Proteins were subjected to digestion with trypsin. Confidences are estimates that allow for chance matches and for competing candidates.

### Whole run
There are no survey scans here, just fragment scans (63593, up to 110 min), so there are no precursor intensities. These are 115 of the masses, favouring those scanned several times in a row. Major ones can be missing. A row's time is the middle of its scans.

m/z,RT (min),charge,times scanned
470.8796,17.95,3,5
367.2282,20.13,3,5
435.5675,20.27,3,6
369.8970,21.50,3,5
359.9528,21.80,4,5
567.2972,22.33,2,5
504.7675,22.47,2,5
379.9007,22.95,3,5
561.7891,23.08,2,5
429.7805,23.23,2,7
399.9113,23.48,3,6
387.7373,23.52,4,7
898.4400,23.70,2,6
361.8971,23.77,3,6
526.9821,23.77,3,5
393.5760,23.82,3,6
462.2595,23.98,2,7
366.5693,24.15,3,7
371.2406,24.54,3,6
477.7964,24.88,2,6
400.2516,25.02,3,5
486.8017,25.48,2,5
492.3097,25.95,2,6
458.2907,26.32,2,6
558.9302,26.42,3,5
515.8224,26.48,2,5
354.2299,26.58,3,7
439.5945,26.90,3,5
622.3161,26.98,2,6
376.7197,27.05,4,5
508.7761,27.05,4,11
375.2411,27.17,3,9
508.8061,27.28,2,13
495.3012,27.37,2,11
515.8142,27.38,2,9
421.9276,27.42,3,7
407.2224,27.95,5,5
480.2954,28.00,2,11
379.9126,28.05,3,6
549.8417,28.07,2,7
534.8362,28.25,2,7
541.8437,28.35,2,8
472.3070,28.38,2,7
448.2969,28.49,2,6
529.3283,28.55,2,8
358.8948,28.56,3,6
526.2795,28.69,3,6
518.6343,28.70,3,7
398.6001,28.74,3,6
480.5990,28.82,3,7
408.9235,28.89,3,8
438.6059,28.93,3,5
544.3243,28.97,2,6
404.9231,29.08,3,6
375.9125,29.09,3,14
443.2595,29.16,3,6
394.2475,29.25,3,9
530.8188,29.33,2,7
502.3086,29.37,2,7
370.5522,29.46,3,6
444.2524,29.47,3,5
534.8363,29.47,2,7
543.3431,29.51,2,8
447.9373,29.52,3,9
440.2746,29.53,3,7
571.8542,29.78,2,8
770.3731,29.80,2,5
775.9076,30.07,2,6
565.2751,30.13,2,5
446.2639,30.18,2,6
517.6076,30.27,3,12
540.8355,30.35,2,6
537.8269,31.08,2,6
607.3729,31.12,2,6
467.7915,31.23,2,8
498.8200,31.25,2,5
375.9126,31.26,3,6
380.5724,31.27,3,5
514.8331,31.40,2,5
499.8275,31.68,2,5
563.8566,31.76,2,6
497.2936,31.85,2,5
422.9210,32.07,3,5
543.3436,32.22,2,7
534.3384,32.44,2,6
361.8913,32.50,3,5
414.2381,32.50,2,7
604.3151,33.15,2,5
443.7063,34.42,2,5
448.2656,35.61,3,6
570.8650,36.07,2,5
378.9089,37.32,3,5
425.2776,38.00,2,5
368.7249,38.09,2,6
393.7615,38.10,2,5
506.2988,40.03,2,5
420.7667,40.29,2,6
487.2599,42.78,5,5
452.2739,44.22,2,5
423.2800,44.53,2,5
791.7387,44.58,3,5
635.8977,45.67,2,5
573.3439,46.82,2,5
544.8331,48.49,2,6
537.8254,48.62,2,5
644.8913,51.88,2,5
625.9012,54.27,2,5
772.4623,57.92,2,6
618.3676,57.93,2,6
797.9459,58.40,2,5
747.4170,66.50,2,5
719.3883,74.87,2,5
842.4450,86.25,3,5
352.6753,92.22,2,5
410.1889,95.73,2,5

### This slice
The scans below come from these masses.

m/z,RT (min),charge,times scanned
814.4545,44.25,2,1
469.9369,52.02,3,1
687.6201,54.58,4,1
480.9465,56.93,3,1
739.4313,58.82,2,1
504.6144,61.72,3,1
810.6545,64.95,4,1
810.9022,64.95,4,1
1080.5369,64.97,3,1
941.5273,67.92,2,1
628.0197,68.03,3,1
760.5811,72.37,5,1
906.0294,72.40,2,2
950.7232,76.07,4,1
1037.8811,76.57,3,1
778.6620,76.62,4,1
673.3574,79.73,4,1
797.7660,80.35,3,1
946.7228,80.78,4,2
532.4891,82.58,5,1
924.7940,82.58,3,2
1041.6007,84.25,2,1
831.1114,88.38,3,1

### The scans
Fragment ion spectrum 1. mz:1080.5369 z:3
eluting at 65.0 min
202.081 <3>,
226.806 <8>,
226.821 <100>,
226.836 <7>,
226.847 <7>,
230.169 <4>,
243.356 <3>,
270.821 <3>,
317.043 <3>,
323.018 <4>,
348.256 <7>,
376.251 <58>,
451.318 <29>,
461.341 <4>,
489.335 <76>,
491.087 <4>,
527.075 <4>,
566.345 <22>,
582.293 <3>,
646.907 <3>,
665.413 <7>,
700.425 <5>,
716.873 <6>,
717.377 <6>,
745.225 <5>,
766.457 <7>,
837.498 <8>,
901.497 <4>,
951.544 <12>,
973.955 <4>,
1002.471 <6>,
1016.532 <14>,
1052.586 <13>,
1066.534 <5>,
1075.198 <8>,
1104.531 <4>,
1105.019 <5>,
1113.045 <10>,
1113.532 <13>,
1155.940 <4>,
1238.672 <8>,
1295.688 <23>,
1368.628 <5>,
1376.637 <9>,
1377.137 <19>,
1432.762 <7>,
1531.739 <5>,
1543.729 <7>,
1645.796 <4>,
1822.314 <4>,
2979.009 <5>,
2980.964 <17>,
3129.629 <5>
Fragment annotation: {"y1": 451.32, "y2": 566.35, "y3": 665.41, "y4": 766.46, "y5": 837.50, "y6": 951.54, "y7": 1052.59, "y8": 1238.67, "y9": 1295.69, "y10": 1432.76, "y10^2+": 716.87, "y17^2+": 1113.05, "b1": 376.25, "b2": 489.34, "b4": 700.43, "b6": 901.50, "y17-17^2+": 1104.53, "a1": 348.26, "a2": 461.34, "internal-NS": 202.08, "y10^2+ isotope": 717.38}
Peptide: [+304.2071]-AIPNNSNGWSGQNYHGWTNATVDK[+304.2071] (prob. 99%)

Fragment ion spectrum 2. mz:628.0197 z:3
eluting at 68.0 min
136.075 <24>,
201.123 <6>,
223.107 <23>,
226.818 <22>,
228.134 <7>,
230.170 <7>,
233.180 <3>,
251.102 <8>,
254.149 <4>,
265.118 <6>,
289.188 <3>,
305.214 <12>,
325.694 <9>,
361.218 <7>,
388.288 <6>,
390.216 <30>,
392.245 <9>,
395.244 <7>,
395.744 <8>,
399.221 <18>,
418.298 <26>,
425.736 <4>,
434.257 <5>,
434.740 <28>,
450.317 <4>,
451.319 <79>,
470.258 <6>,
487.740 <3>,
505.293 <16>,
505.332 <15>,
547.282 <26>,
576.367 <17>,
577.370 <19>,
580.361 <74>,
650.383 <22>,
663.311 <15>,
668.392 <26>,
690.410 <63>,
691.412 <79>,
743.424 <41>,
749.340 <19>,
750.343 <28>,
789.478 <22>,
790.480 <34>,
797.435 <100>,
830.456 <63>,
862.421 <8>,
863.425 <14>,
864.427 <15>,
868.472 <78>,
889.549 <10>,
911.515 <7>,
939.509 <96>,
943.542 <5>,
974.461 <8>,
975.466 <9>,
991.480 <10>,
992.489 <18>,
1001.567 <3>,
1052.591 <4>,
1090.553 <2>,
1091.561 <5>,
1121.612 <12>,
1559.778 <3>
Fragment annotation: {"y1": 451.32, "y2": 580.36, "y3": 743.42, "y4": 830.46, "y5": 943.54, "b1": 418.30, "b3": 668.39, "b4": 797.44, "b5": 868.47, "b6": 939.51, "b7": 1052.59, "b3-18": 650.38, "b8-18": 1121.61, "a6": 911.52, "internal-IS": 201.12, "internal-YS-28": 223.11, "internal-YS": 251.10, "immonium Y": 136.08, "cleaved tag": 305.21}
Peptide: [+304.2071]-LYSEAAISYEK[+304.2071] (prob. 98%)

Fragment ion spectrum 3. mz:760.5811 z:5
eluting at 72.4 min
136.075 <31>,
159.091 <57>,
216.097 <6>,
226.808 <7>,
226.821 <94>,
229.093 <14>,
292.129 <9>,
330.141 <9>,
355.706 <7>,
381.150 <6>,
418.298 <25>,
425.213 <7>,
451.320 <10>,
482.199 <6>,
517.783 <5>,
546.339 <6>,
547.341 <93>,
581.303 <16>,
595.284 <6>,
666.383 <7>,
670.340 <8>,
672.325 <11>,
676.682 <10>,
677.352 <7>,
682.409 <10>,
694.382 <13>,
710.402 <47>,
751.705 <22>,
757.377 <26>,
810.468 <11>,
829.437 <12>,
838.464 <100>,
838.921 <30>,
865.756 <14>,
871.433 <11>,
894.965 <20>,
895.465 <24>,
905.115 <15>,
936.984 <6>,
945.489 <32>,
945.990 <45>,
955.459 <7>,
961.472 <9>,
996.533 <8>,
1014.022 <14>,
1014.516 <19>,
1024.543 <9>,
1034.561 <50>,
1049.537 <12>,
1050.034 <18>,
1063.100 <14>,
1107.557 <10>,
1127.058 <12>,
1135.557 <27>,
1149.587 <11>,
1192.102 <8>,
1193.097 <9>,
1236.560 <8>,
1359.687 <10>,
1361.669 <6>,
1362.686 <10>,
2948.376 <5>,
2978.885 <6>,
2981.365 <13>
Fragment annotation: {"y3": 425.21, "y5": 581.30, "y6": 694.38, "b1": 418.30, "b2": 547.34, "b3": 710.40, "b4": 838.46, "b5": 1024.54, "y10-64": 1034.56, "a3": 682.41, "a4": 810.47, "internal-TNN": 330.14, "internal-GDAH": 381.15, "immonium Y": 136.08, "immonium W": 159.09}
Peptide: [+304.2071]-LEYQWTNNIGDAHTIGTRPDNGM[+15.9949]LSLGVSYR (prob. 90%)

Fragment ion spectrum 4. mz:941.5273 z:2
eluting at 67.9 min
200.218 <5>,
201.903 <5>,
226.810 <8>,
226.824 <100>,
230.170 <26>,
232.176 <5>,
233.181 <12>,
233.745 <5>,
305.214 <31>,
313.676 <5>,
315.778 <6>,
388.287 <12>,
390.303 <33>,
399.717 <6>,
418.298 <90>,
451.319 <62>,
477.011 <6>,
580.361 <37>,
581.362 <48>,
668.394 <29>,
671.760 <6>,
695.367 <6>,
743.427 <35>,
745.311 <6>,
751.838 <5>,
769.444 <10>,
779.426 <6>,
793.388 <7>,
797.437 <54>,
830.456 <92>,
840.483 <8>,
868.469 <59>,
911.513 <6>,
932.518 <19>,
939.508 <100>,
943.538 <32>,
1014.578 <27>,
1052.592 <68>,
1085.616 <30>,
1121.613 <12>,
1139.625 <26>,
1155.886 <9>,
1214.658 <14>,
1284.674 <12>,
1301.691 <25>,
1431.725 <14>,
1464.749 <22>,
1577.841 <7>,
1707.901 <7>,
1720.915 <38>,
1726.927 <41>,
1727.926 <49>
Same neutral mass as scan 2, in a different charge state and at about the same time. Shared peaks include that scan's b5, b6, b7, y1, y2, y3, y4 and y5.
Fragment annotation: {"y1": 451.32, "y2": 580.36, "y3": 743.43, "y4": 830.46, "y5": 943.54, "y6": 1014.58, "y7": 1085.62, "y8": 1214.66, "y9": 1301.69, "y10": 1464.75, "b1": 418.30, "b2": 581.36, "b3": 668.39, "b4": 797.44, "b5": 868.47, "b6": 939.51, "b7": 1052.59, "b8": 1139.63, "b10": 1431.73, "b4-18": 779.43, "b8-18": 1121.61, "b9-18": 1284.67, "a1": 390.30, "a4": 769.44, "a5": 840.48, "a6": 911.51, "precursor-18^2+": 932.52, "cleaved tag": 305.21}
Peptide: [+304.2071]-LYSEAAISYEK[+304.2071] (prob. 99%)

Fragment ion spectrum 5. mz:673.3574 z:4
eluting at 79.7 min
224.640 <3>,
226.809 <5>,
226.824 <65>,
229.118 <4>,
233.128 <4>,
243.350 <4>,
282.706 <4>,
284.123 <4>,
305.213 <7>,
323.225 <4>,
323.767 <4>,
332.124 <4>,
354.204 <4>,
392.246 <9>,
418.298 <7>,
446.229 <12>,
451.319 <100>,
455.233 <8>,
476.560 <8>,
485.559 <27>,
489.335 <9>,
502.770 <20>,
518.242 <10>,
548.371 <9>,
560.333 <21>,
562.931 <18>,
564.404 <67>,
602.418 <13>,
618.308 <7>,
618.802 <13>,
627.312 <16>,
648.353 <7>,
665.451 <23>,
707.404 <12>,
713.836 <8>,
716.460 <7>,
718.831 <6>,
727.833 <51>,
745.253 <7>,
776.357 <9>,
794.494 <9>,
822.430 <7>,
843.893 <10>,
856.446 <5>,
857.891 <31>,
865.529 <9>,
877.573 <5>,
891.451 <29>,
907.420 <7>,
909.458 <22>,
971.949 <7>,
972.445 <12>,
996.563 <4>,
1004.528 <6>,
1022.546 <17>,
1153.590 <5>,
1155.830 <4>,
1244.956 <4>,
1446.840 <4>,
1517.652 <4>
Fragment annotation: {"y1": 451.32, "y2": 564.40, "y2^2+": 282.71, "y5": 877.57, "b3": 648.35, "b5": 856.45, "b8^2+": 618.80, "b9^2+": 727.83, "b9^3+": 485.56, "b10^2+": 776.36, "b11^2+": 857.89, "b12^2+": 907.42, "b13^2+": 971.95, "b9-18^2+": 718.83, "a1": 392.25, "internal-LD": 229.12, "cleaved tag": 305.21, "b13^2+ isotope": 972.45}
Peptide: [+304.2071]-DLDHAHENW[+31.9898]PYVEALLK[+304.2071] (prob. 90%)

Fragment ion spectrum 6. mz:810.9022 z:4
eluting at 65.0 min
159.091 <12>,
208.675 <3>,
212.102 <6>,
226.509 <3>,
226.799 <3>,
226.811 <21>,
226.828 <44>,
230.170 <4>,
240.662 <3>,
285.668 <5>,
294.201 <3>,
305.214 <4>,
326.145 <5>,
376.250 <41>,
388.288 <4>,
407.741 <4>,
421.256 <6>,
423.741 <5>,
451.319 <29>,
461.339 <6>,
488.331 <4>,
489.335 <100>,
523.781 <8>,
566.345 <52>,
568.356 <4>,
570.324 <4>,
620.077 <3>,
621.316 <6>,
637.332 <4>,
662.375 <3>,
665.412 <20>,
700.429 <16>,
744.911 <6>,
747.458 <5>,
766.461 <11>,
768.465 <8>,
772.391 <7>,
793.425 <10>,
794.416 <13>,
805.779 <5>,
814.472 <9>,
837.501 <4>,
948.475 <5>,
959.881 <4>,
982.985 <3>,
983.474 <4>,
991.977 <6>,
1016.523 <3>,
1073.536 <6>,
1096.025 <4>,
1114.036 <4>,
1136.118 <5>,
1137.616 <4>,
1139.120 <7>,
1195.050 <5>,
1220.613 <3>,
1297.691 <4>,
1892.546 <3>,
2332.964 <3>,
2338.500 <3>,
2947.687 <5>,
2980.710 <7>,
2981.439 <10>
Relative to scan 1, this peptide measures about 0.99 Da heavier. Shared peaks include scan 1's b1, b2, b4, y1, y2, y3, y4 and y5.
Fragment annotation: {"y1": 451.32, "y2": 566.35, "y3": 665.41, "y4": 766.46, "y5": 837.50, "b1": 376.25, "b2": 489.34, "b4": 700.43, "b5": 814.47, "b7": 1016.52, "a2": 461.34, "internal-PN": 212.10, "internal-PNN": 326.15, "immonium W": 159.09, "cleaved tag": 305.21}
Peptide: [+304.2071]-AIPNNSN[+0.9840]GWSGQNYHGWTNATVDK[+304.2071] (prob. 75%); or [+304.2071]-AIPNNSNGWSGQN[+0.9840]YHGWTNATVDK[+304.2071] (prob. 10%); or [+304.2071]-AIPNNSNGWSGQNYHGWTN[+0.9840]ATVDK[+304.2071] (prob. 5%)

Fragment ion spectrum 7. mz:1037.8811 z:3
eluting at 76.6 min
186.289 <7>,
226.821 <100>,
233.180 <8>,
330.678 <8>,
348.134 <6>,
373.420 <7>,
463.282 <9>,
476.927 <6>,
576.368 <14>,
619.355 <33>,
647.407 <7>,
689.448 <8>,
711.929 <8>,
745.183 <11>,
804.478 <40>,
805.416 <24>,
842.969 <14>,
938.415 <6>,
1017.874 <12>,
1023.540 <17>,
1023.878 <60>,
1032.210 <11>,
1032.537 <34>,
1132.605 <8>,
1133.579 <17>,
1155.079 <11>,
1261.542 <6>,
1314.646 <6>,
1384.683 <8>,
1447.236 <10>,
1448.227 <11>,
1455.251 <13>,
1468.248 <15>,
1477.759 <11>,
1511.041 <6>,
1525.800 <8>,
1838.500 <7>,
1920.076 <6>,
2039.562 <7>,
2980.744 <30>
Fragment annotation: {"y5": 619.36, "y7": 805.42, "b2": 463.28, "b3": 576.37, "b4": 689.45, "b5": 804.48, "b7^2+": 647.41, "b8^2+": 711.93, "b10^2+": 842.97, "precursor-17^3+": 1032.21, "precursor-17^3+ isotope": 1032.54}
Peptide: [+304.2071]-GTLIDGK[+304.2071]EFDN[+0.9840]SYTRGEPLSFR (prob. 50%); or [+304.2071]-GTLIDGK[+304.2071]EFDNSYTRGEPLSFR at M+1 (prob. 35%)

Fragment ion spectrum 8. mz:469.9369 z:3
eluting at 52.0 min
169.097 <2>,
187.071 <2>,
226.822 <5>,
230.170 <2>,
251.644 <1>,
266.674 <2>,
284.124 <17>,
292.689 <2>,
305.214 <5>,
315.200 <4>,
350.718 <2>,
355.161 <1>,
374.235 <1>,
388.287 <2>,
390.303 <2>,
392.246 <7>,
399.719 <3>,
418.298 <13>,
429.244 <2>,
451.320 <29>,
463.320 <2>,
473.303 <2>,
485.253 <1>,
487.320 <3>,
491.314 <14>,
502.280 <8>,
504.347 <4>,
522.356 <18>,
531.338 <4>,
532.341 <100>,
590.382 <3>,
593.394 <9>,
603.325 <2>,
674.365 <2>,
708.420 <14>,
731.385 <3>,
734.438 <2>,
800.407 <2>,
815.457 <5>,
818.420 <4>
Fragment annotation: {"y4": 502.28, "y4^2+": 251.64, "y5": 603.33, "y6": 674.37, "y7": 731.39, "y8": 818.42, "b1": 392.25, "b2": 491.31, "b3": 590.38, "b5": 734.44, "y4-17": 485.25, "y8-18": 800.41, "b2-18": 473.30, "a2": 463.32, "cleaved tag": 305.21}
Peptide: [+304.2071]-SVVSGATPVMR (prob. 99%)

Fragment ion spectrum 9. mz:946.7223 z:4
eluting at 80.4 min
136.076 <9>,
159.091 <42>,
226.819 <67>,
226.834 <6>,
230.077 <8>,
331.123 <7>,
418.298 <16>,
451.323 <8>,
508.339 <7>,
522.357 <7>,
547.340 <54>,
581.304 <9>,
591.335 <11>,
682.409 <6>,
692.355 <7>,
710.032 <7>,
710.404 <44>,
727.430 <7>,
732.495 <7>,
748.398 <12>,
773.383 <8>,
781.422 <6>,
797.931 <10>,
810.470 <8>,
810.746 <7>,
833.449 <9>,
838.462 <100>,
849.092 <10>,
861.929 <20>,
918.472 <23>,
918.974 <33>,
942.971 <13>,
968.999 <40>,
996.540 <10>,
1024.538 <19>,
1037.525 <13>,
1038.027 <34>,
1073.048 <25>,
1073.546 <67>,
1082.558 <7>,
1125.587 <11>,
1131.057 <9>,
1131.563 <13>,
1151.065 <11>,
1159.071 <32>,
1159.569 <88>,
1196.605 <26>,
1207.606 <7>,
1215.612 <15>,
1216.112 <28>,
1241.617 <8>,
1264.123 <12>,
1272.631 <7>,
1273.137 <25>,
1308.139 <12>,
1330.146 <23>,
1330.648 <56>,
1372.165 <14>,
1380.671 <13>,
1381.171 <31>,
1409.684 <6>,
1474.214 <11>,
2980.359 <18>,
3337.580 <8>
Fragment annotation: {"y5": 581.30, "y7": 781.42, "y10": 1082.56, "y11": 1196.61, "y16^2+": 861.93, "y17^2+": 918.47, "y18^2+": 969.00, "y19^2+": 1037.53, "y20^2+": 1073.05, "y22^2+": 1159.07, "y23^2+": 1215.61, "y23^3+": 810.75, "y24^2+": 1272.63, "y25^2+": 1330.15, "y26^2+": 1380.67, "b1": 418.30, "b2": 547.34, "b3": 710.40, "b4": 838.46, "b5": 1024.54, "b6": 1125.59, "y24-17^2+": 1264.12, "y26-17^2+": 1372.17, "a3": 682.41, "a4": 810.47, "a5": 996.54, "internal-N[+0.9840]N": 230.08, "internal-TN[+0.9840]N": 331.12, "immonium Y": 136.08, "immonium W": 159.09, "y17^2+ isotope": 918.97, "y22^2+ isotope": 1159.57, "y23^2+ isotope": 1216.11, "y25^2+ isotope": 1330.65, "y26^2+ isotope": 1381.17}
Peptide: [+304.2071]-LEYQWTN[+0.9840]NIGDAHTIGTRPDNGMLSLGVSYR (prob. 45%); or [+304.2071]-LEYQWTNN[+0.9840]IGDAHTIGTRPDNGMLSLGVSYR (prob. 45%)

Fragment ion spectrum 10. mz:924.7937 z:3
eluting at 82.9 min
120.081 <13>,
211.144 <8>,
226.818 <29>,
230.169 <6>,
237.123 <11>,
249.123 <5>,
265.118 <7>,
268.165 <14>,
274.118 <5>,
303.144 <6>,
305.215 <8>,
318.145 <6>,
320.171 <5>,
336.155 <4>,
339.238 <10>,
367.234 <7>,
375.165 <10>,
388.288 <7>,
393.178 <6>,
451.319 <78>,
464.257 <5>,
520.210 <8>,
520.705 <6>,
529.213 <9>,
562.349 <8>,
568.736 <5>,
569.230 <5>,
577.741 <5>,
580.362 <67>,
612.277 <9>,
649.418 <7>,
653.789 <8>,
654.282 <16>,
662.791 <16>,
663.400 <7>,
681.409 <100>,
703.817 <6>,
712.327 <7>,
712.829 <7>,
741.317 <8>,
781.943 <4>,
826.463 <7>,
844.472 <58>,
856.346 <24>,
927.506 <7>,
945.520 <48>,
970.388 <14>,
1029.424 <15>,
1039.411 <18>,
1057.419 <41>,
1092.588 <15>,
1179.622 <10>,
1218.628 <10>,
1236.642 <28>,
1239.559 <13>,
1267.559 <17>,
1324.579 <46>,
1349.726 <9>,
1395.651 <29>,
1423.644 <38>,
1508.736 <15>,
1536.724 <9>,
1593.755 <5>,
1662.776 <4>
Fragment annotation: {"y1": 451.32, "y2": 580.36, "y3": 681.41, "y4": 844.47, "y5": 945.52, "y6": 1092.59, "y7": 1179.62, "y8": 1236.64, "y9": 1349.73, "b2": 320.17, "b4": 612.28, "b5": 741.32, "b6": 856.35, "b7": 970.39, "b8": 1057.42, "b8^2+": 529.21, "b9^2+": 577.74, "b10": 1267.56, "b11": 1324.58, "b11^2+": 662.79, "b12": 1423.64, "b12^2+": 712.33, "b13": 1536.72, "b14": 1593.76, "y2-18": 562.35, "y3-18": 663.40, "y4-18": 826.46, "y5-18": 927.51, "y5-18^2+": 464.26, "y8-18": 1218.63, "b2-17": 303.14, "b8-18": 1039.41, "b8-18^2+": 520.21, "b8-17^2+": 520.71, "b9-18^2+": 568.74, "b9-17^2+": 569.23, "b11-18^2+": 653.79, "b11-17^2+": 654.28, "b12-17^2+": 703.82, "b15-18": 1662.78, "a8": 1029.42, "a10": 1239.56, "a12": 1395.65, "a13": 1508.74, "internal-PL": 211.14, "internal-TY-28": 237.12, "internal-FT": 249.12, "internal-TY": 265.12, "internal-PLG": 268.17, "internal-SFT-18": 318.15, "internal-SFT": 336.16, "internal-PLGV": 367.23, "internal-GSFT": 393.18, "immonium F": 120.08, "cleaved tag": 305.22, "b12^2+ isotope": 712.83}
Peptide: YRYEEDNSPLGVIGSFTYTEK[+304.2071] (prob. 99%)

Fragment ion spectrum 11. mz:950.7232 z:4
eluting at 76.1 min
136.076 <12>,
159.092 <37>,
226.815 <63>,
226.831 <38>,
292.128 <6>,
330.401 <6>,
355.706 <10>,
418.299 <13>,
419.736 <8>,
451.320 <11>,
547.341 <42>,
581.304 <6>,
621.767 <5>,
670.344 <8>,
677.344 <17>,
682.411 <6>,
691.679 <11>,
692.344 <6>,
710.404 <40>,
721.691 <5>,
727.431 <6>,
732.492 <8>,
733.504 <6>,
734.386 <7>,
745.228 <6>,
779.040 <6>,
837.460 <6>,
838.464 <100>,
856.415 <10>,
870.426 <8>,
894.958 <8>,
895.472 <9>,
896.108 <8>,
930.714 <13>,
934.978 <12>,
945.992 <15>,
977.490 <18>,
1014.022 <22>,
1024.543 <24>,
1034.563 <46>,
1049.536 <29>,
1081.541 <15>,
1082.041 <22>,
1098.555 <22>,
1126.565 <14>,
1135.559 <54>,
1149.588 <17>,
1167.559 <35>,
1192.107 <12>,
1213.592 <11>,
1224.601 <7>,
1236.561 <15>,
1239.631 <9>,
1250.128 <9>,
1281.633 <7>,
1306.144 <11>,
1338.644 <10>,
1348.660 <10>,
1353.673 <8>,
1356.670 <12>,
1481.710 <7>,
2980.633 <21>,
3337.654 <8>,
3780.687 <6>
Against scan 3, the neutral mass is about 0.99 Da heavier. The peaks in common include scan 3's b1, b2, b3, b4, b5 and y5.
Fragment annotation: {"y5": 581.30, "y10": 1098.56, "y11": 1213.59, "y16^2+": 870.43, "y18^2+": 977.49, "y20^2+": 1081.54, "y22^2+": 1167.56, "y27^2+": 1481.71, "b1": 418.30, "b2": 547.34, "b3": 710.40, "b4": 838.46, "b5": 1024.54, "b7": 1239.63, "b8": 1353.67, "y10-64": 1034.56, "y11-64": 1149.59, "y20-64^2+": 1049.54, "y22-64^2+": 1135.56, "a3": 682.41, "immonium Y": 136.08, "immonium W": 159.09, "y20^2+ isotope": 1082.04}
Peptide: [+304.2071]-LEYQWTNNIGDAHTIGTRPDN[+0.9840]GM[+15.9949]LSLGVSYR (prob. 90%)

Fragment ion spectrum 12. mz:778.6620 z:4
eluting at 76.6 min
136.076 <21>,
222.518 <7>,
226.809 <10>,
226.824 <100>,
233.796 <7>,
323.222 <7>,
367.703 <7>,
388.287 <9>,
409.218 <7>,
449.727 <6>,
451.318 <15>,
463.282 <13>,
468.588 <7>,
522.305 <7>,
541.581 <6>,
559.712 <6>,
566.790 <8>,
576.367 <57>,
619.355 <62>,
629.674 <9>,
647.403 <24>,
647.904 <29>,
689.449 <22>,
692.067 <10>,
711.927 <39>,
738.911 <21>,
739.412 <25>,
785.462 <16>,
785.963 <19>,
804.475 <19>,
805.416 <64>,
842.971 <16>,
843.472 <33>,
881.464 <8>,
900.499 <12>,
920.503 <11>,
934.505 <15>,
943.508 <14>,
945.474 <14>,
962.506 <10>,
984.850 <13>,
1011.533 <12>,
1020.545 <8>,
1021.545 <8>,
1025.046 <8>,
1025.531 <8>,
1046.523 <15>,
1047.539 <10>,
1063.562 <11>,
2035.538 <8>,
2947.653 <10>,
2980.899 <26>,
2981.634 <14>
Fragment annotation: {"y3": 409.22, "y4": 522.31, "y5": 619.36, "y7": 805.42, "b2": 463.28, "b3": 576.37, "b4": 689.45, "b5": 804.48, "b7^2+": 647.40, "b8^2+": 711.93, "b9^2+": 785.46, "b10^2+": 842.97, "b13^2+": 1025.53, "y8-18": 943.51, "immonium Y": 136.08, "b7^2+ isotope": 647.90, "b9^2+ isotope": 785.96, "b10^2+ isotope": 843.47}
Peptide: [+304.2071]-GTLIDGK[+304.2071]EFDN[+0.9840]SYTRGEPLSFR (prob. 75%); or [+304.2071]-GTLIDGK[+304.2071]EFDNSYTRGEPLSFR at M+1 (prob. 15%)

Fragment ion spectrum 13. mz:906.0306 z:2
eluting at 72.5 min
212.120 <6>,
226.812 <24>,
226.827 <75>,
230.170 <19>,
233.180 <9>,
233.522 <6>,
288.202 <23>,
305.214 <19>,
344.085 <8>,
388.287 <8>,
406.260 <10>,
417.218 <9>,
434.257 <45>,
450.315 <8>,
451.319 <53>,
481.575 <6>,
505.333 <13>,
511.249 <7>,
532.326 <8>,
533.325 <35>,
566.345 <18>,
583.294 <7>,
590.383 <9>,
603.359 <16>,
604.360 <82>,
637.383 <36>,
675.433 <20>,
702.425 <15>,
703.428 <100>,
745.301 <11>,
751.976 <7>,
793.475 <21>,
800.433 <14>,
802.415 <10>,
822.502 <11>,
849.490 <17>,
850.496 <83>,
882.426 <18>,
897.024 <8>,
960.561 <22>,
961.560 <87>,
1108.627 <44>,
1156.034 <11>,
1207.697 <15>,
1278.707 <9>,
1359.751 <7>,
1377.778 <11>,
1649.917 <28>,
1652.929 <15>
Fragment annotation: {"y1": 451.32, "y2": 566.35, "y3": 637.38, "y5": 793.48, "y7": 961.56, "y8": 1108.63, "y9": 1207.70, "b1": 434.26, "b2": 533.33, "b3": 604.36, "b4": 703.43, "b5": 850.50, "a1": 406.26, "a2": 505.33, "a4": 675.43, "a5": 822.50, "precursor-18^2+": 897.02, "internal-PAGVAD": 511.25, "cleaved tag": 305.21}
Peptide: [+304.2071]-EVAVFPAGVADK[+304.2071] (prob. 99%)

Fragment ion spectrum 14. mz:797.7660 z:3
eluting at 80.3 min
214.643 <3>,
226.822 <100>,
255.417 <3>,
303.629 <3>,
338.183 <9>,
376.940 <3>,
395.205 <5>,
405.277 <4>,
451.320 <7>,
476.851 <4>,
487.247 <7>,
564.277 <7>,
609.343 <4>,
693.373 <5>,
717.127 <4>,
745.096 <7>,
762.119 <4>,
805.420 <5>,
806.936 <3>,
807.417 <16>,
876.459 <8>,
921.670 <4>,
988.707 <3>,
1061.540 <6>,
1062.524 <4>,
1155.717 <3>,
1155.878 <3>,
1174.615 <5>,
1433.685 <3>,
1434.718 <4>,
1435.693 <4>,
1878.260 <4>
Fragment annotation: {"y2": 338.18, "y4": 564.28, "y6": 805.42, "y7": 876.46, "y9": 1061.54, "y10": 1174.62, "b4": 693.37, "b5": 807.42}
Peptide: [+304.2071]-DATTNPSLILNAAQIPEYR (prob. 90%)

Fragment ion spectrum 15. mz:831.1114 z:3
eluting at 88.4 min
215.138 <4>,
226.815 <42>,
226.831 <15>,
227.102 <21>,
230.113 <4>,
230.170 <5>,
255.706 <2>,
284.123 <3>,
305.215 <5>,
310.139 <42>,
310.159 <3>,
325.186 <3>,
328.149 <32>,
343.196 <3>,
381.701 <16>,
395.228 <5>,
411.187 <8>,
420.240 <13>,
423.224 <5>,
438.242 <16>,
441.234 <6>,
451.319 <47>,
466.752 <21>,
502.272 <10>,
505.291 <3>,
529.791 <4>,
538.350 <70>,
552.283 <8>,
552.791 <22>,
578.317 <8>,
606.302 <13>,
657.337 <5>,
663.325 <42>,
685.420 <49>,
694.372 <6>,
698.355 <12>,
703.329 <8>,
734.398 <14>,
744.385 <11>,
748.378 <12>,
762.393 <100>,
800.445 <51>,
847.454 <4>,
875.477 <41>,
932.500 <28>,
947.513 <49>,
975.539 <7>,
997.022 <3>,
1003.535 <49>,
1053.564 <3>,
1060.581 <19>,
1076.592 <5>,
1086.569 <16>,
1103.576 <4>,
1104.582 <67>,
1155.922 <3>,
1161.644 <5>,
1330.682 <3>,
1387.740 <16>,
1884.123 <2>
Fragment annotation: {"y1": 451.32, "y2": 538.35, "y3": 685.42, "y4": 800.45, "y5": 947.51, "y7": 1161.64, "y9": 1387.74, "y9^2+": 694.37, "b1": 420.24, "b3": 606.30, "b4": 663.33, "b5": 762.39, "b6": 875.48, "b7": 932.50, "b8": 1003.54, "b9": 1104.58, "b11": 1330.68, "b5-18": 744.39, "b9-18": 1086.57, "a5": 734.40, "a8": 975.54, "a9": 1076.59, "internal-TL": 215.14, "internal-PE": 227.10, "internal-GAT": 230.11, "internal-TPE-18": 310.14, "internal-TPE": 328.15, "internal-LGAT": 343.20, "internal-PETL": 441.23, "internal-PETLFD": 703.33, "cleaved tag": 305.22}
Peptide: [+304.2071]-DGEGVLGATPETLFDFSK[+304.2071] (prob. 99%)

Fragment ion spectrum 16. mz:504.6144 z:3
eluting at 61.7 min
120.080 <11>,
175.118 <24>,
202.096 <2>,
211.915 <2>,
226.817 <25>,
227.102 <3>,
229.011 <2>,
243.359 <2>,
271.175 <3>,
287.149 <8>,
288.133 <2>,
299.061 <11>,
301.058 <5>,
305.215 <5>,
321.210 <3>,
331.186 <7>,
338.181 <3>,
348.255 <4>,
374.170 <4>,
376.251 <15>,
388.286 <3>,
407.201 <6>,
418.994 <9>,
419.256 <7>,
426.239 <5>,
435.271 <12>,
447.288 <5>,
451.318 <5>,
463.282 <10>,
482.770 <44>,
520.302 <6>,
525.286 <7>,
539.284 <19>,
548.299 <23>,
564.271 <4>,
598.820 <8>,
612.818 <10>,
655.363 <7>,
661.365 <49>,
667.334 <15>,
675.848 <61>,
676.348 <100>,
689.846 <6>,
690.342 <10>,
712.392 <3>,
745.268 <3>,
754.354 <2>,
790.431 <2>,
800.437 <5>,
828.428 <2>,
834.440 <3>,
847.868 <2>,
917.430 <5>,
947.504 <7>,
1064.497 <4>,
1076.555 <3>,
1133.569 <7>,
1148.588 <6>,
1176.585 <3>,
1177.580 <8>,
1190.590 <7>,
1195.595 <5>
Fragment annotation: {"y1": 175.12, "y3": 435.27, "y5": 661.37, "y5^2+": 331.19, "y7^2+": 482.77, "b2": 419.26, "b3": 548.30, "b5^2+": 426.24, "b7^2+": 539.28, "b8^2+": 612.82, "y2-17": 271.18, "y6-17": 800.44, "y7-17": 947.50, "y8-17": 1076.56, "y9-17": 1133.57, "b5-17": 834.44, "a3": 520.30, "internal-PEF": 374.17, "immonium F": 120.08, "cleaved tag": 305.22}
Peptide: [+304.2071]-GGQ[+0.9840]FRPEFLR (prob. 99%)

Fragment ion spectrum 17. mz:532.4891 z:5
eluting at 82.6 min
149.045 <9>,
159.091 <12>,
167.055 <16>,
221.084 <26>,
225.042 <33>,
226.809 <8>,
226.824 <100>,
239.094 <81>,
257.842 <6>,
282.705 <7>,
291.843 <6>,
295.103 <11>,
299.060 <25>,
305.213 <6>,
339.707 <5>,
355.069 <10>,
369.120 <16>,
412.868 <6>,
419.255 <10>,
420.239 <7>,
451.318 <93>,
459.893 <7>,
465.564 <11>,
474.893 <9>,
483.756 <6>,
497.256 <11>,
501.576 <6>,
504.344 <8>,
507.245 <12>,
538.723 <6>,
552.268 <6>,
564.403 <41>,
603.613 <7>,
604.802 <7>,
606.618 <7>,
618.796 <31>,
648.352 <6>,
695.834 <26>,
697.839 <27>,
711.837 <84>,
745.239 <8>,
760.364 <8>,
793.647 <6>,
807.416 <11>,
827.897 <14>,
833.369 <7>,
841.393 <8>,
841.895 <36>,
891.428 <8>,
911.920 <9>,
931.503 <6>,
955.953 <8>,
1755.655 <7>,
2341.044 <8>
Against scan 5, this peptide measures about 31.99 Da lighter. The peaks in common include scan 5's b3, b8^2+, y1, y2 and y2^2+. Moved by the same mass, divided by the ion's charge: that scan's b9^2+ to 711.84, b9^3+ to 474.89, b10^2+ to 760.36, b11^2+ to 841.90, b12^2+ to 891.43.
Fragment annotation: {"y1": 451.32, "y2": 564.40, "y2^2+": 282.71, "b1": 420.24, "b3": 648.35, "b6^2+": 497.26, "b8^2+": 618.80, "b8^3+": 412.87, "b9^2+": 711.84, "b9^3+": 474.89, "b10^2+": 760.36, "b10^3+": 507.25, "b11^2+": 841.90, "b12^2+": 891.43, "b13^2+": 955.95, "immonium W": 159.09, "cleaved tag": 305.21}
Peptide: [+304.2071]-DLDHAHENWPYVEALLK[+304.2071] (prob. 99%)

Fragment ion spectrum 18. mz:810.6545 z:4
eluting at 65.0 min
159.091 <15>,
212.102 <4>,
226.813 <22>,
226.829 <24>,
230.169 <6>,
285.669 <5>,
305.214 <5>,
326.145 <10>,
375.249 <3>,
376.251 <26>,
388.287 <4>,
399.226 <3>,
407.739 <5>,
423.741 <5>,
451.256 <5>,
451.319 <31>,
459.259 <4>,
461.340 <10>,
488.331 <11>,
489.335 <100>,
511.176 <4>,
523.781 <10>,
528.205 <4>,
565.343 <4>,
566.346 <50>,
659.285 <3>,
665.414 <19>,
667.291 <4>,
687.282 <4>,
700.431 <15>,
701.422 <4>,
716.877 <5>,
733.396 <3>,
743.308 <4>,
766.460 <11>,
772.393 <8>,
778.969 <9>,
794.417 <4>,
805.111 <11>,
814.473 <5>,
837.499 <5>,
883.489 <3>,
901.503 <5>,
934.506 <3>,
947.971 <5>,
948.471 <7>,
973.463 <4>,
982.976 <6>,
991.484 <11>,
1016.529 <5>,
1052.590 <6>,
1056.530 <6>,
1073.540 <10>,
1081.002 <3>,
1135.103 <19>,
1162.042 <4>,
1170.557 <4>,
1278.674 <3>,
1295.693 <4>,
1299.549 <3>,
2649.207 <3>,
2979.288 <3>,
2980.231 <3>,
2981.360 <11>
Same neutral mass as scan 1, in a different charge state and at about the same time. Shared peaks include scan 1's y1, y2, y3, y4, y5, y7, y9 and y10^2+.
Fragment annotation: {"y1": 451.32, "y2": 566.35, "y3": 665.41, "y4": 766.46, "y5": 837.50, "y7": 1052.59, "y9": 1295.69, "y10^2+": 716.88, "y14^2+": 947.97, "y15^2+": 991.48, "b1": 376.25, "b2": 489.34, "b4": 700.43, "b5": 814.47, "b6": 901.50, "y6-17": 934.51, "y9-17": 1278.67, "y15-17^2+": 982.98, "b6-18": 883.49, "a2": 461.34, "internal-PN": 212.10, "internal-PNN": 326.15, "immonium W": 159.09, "cleaved tag": 305.21, "y14^2+ isotope": 948.47}
Peptide: [+304.2071]-AIPNNSNGWSGQNYHGWTNATVDK[+304.2071] (prob. 99%)

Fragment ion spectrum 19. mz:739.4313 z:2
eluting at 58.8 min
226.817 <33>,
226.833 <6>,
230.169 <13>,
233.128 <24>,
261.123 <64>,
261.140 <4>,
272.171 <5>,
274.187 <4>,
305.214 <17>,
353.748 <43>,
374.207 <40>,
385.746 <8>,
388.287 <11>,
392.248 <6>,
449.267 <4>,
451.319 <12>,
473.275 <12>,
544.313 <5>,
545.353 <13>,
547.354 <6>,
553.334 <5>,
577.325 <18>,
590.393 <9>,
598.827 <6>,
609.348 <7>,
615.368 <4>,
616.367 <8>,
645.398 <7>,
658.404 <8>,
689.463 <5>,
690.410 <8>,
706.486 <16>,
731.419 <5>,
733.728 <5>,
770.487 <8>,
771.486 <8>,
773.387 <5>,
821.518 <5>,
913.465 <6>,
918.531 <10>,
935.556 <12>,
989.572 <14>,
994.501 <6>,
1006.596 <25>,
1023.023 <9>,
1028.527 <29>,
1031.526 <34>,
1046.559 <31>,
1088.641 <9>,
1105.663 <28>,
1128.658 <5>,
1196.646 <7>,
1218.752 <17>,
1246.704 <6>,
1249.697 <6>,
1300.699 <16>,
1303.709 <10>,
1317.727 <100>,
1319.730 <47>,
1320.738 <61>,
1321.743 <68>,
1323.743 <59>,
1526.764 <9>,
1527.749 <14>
Fragment annotation: no ion series assigned
Peptide: unassigned

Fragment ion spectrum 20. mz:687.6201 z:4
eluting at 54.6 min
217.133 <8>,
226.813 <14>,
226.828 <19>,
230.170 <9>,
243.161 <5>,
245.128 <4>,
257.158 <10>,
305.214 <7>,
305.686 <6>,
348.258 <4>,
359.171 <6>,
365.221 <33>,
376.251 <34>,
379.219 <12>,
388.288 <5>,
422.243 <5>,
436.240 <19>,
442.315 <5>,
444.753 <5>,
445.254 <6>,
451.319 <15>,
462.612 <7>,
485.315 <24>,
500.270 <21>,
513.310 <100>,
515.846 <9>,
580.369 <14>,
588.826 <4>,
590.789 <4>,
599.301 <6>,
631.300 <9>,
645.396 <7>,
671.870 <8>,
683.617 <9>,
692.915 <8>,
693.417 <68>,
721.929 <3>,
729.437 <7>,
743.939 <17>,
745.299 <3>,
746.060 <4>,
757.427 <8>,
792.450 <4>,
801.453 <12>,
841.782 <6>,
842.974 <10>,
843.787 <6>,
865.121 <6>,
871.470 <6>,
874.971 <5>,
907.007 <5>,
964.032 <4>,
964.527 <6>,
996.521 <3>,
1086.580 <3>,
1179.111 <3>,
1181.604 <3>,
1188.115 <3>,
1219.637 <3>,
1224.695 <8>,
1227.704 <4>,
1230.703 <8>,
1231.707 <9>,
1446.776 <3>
Fragment annotation: {"y1": 451.32, "y2^2+": 442.32, "y3^2+": 515.85, "y4^2+": 580.37, "y6^2+": 693.42, "y6^3+": 462.61, "y7^2+": 743.94, "y8^2+": 801.45, "y9^2+": 874.97, "b1": 376.25, "b2": 513.31, "b2^2+": 257.16, "b3^2+": 305.69, "b4": 757.43, "b4^2+": 379.22, "b5": 871.47, "b5^2+": 436.24, "b6^2+": 500.27, "b8^2+": 631.30, "y8-18^2+": 792.45, "y9-64^2+": 842.97, "a1": 348.26, "a2": 485.32, "a4": 729.44, "internal-PF-28": 217.13, "internal-PF": 245.13, "internal-PFN": 359.17, "cleaved tag": 305.21}
Peptide: [+304.2071]-AHPFNQM[+15.9949]DTPEEFK[+304.2071]K[+304.2071] (prob. 99%)

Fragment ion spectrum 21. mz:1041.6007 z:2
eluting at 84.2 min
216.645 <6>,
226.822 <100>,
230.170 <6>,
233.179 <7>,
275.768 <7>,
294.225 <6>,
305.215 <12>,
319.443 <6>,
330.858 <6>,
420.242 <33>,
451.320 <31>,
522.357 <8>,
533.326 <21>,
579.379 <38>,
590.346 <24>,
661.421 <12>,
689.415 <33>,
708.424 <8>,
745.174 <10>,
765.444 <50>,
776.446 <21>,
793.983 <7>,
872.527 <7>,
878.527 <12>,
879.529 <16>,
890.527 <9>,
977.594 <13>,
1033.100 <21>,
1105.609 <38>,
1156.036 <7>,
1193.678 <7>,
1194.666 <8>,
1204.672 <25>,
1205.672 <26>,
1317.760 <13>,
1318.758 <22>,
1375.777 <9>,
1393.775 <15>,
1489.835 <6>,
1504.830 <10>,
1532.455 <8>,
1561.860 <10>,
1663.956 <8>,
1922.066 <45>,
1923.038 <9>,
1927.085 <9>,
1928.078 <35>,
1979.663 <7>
Fragment annotation: {"y1": 451.32, "y2": 522.36, "y3": 579.38, "y4": 708.42, "y5": 765.44, "y6": 878.53, "y7": 977.59, "y9": 1193.68, "y11": 1393.78, "b1": 420.24, "b2": 533.33, "b3": 590.35, "b4": 689.42, "b5": 776.45, "b8": 1105.61, "b9": 1204.67, "b10": 1317.76, "y11-18": 1375.78, "a4": 661.42, "cleaved tag": 305.22, "b9 isotope": 1205.67}
Peptide: [+304.2071]-DLGVSLTDVIGEGAK[+304.2071] (prob. 99%)

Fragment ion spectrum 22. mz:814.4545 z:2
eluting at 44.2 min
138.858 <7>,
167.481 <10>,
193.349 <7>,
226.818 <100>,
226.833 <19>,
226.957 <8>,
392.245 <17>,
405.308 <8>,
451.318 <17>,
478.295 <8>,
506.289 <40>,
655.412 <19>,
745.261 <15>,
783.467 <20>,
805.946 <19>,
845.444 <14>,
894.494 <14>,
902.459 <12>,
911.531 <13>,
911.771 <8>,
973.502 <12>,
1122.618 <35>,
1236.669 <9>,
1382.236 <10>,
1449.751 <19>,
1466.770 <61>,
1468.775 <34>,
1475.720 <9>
Fragment annotation: {"y1": 451.32, "y3": 655.41, "y5": 783.47, "y6": 911.53, "y8": 1122.62, "y9": 1236.67, "b1": 392.25, "b2": 506.29, "b5": 845.44, "b6": 902.46, "b7": 973.50, "y6-17": 894.49, "a2": 478.30, "precursor-17^2+": 805.95}
Peptide: [+304.2071]-SNPNQGAGFK[+304.2071] (prob. 99%)

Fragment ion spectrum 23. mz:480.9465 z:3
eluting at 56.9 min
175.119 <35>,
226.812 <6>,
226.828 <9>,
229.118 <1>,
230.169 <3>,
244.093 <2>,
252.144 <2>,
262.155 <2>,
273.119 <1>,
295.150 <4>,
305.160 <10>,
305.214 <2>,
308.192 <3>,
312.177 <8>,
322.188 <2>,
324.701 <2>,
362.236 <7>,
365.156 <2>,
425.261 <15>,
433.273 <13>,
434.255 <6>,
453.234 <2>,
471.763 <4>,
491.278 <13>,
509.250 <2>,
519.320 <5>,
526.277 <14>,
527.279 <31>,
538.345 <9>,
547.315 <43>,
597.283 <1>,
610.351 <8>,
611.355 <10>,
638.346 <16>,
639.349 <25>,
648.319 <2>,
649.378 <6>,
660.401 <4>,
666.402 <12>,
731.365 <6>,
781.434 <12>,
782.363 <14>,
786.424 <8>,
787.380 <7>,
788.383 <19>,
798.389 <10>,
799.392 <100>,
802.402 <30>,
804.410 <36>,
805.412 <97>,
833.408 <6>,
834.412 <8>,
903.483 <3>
Fragment annotation: {"y1": 175.12, "y2": 312.18, "y3": 425.26, "y4": 538.35, "y5": 666.40, "y6": 781.43, "b1": 362.24, "b2": 433.27, "b3": 547.32, "b4": 660.40, "b6": 903.48, "y2-17": 295.15, "y5-17": 649.38, "a3": 519.32, "cleaved tag": 305.21}
Peptide: [+304.2071]-GANIDQLIHR (prob. 99%)

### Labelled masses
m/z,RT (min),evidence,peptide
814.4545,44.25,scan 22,[+304.2071]-SNPNQGAGFK[+304.2071]
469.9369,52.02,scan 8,[+304.2071]-SVVSGATPVMR
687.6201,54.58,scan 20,[+304.2071]-AHPFNQM[+15.9949]DTPEEFK[+304.2071]K[+304.2071]
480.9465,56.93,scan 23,[+304.2071]-GANIDQLIHR
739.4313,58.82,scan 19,unknown
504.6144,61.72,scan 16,[+304.2071]-GGQ[+0.9840]FRPEFLR
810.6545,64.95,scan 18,[+304.2071]-AIPNNSNGWSGQNYHGWTNATVDK[+304.2071]
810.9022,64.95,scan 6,[+304.2071]-AIPNNSN[+0.9840]GWSGQNYHGWTNATVDK[+304.2071] (uncertain)
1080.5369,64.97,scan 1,[+304.2071]-AIPNNSNGWSGQNYHGWTNATVDK[+304.2071]
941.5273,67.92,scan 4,[+304.2071]-LYSEAAISYEK[+304.2071]
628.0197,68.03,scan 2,[+304.2071]-LYSEAAISYEK[+304.2071]
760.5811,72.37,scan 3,[+304.2071]-LEYQWTNNIGDAHTIGTRPDNGM[+15.9949]LSLGVSYR
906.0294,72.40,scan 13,[+304.2071]-EVAVFPAGVADK[+304.2071]
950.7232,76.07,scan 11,[+304.2071]-LEYQWTNNIGDAHTIGTRPDN[+0.9840]GM[+15.9949]LSLGVSYR
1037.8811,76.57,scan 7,[+304.2071]-GTLIDGK[+304.2071]EFDN[+0.9840]SYTRGEPLSFR (uncertain)
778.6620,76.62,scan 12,[+304.2071]-GTLIDGK[+304.2071]EFDN[+0.9840]SYTRGEPLSFR (uncertain)
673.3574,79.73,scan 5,[+304.2071]-DLDHAHENW[+31.9898]PYVEALLK[+304.2071]
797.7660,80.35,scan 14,[+304.2071]-DATTNPSLILNAAQIPEYR
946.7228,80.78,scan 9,[+304.2071]-LEYQWTN[+0.9840]NIGDAHTIGTRPDNGMLSLGVSYR (site uncertain)
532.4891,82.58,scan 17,[+304.2071]-DLDHAHENWPYVEALLK[+304.2071]
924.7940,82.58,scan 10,YRYEEDNSPLGVIGSFTYTEK[+304.2071]
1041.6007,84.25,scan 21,[+304.2071]-DLGVSLTDVIGEGAK[+304.2071]
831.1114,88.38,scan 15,[+304.2071]-DGEGVLGATPETLFDFSK[+304.2071]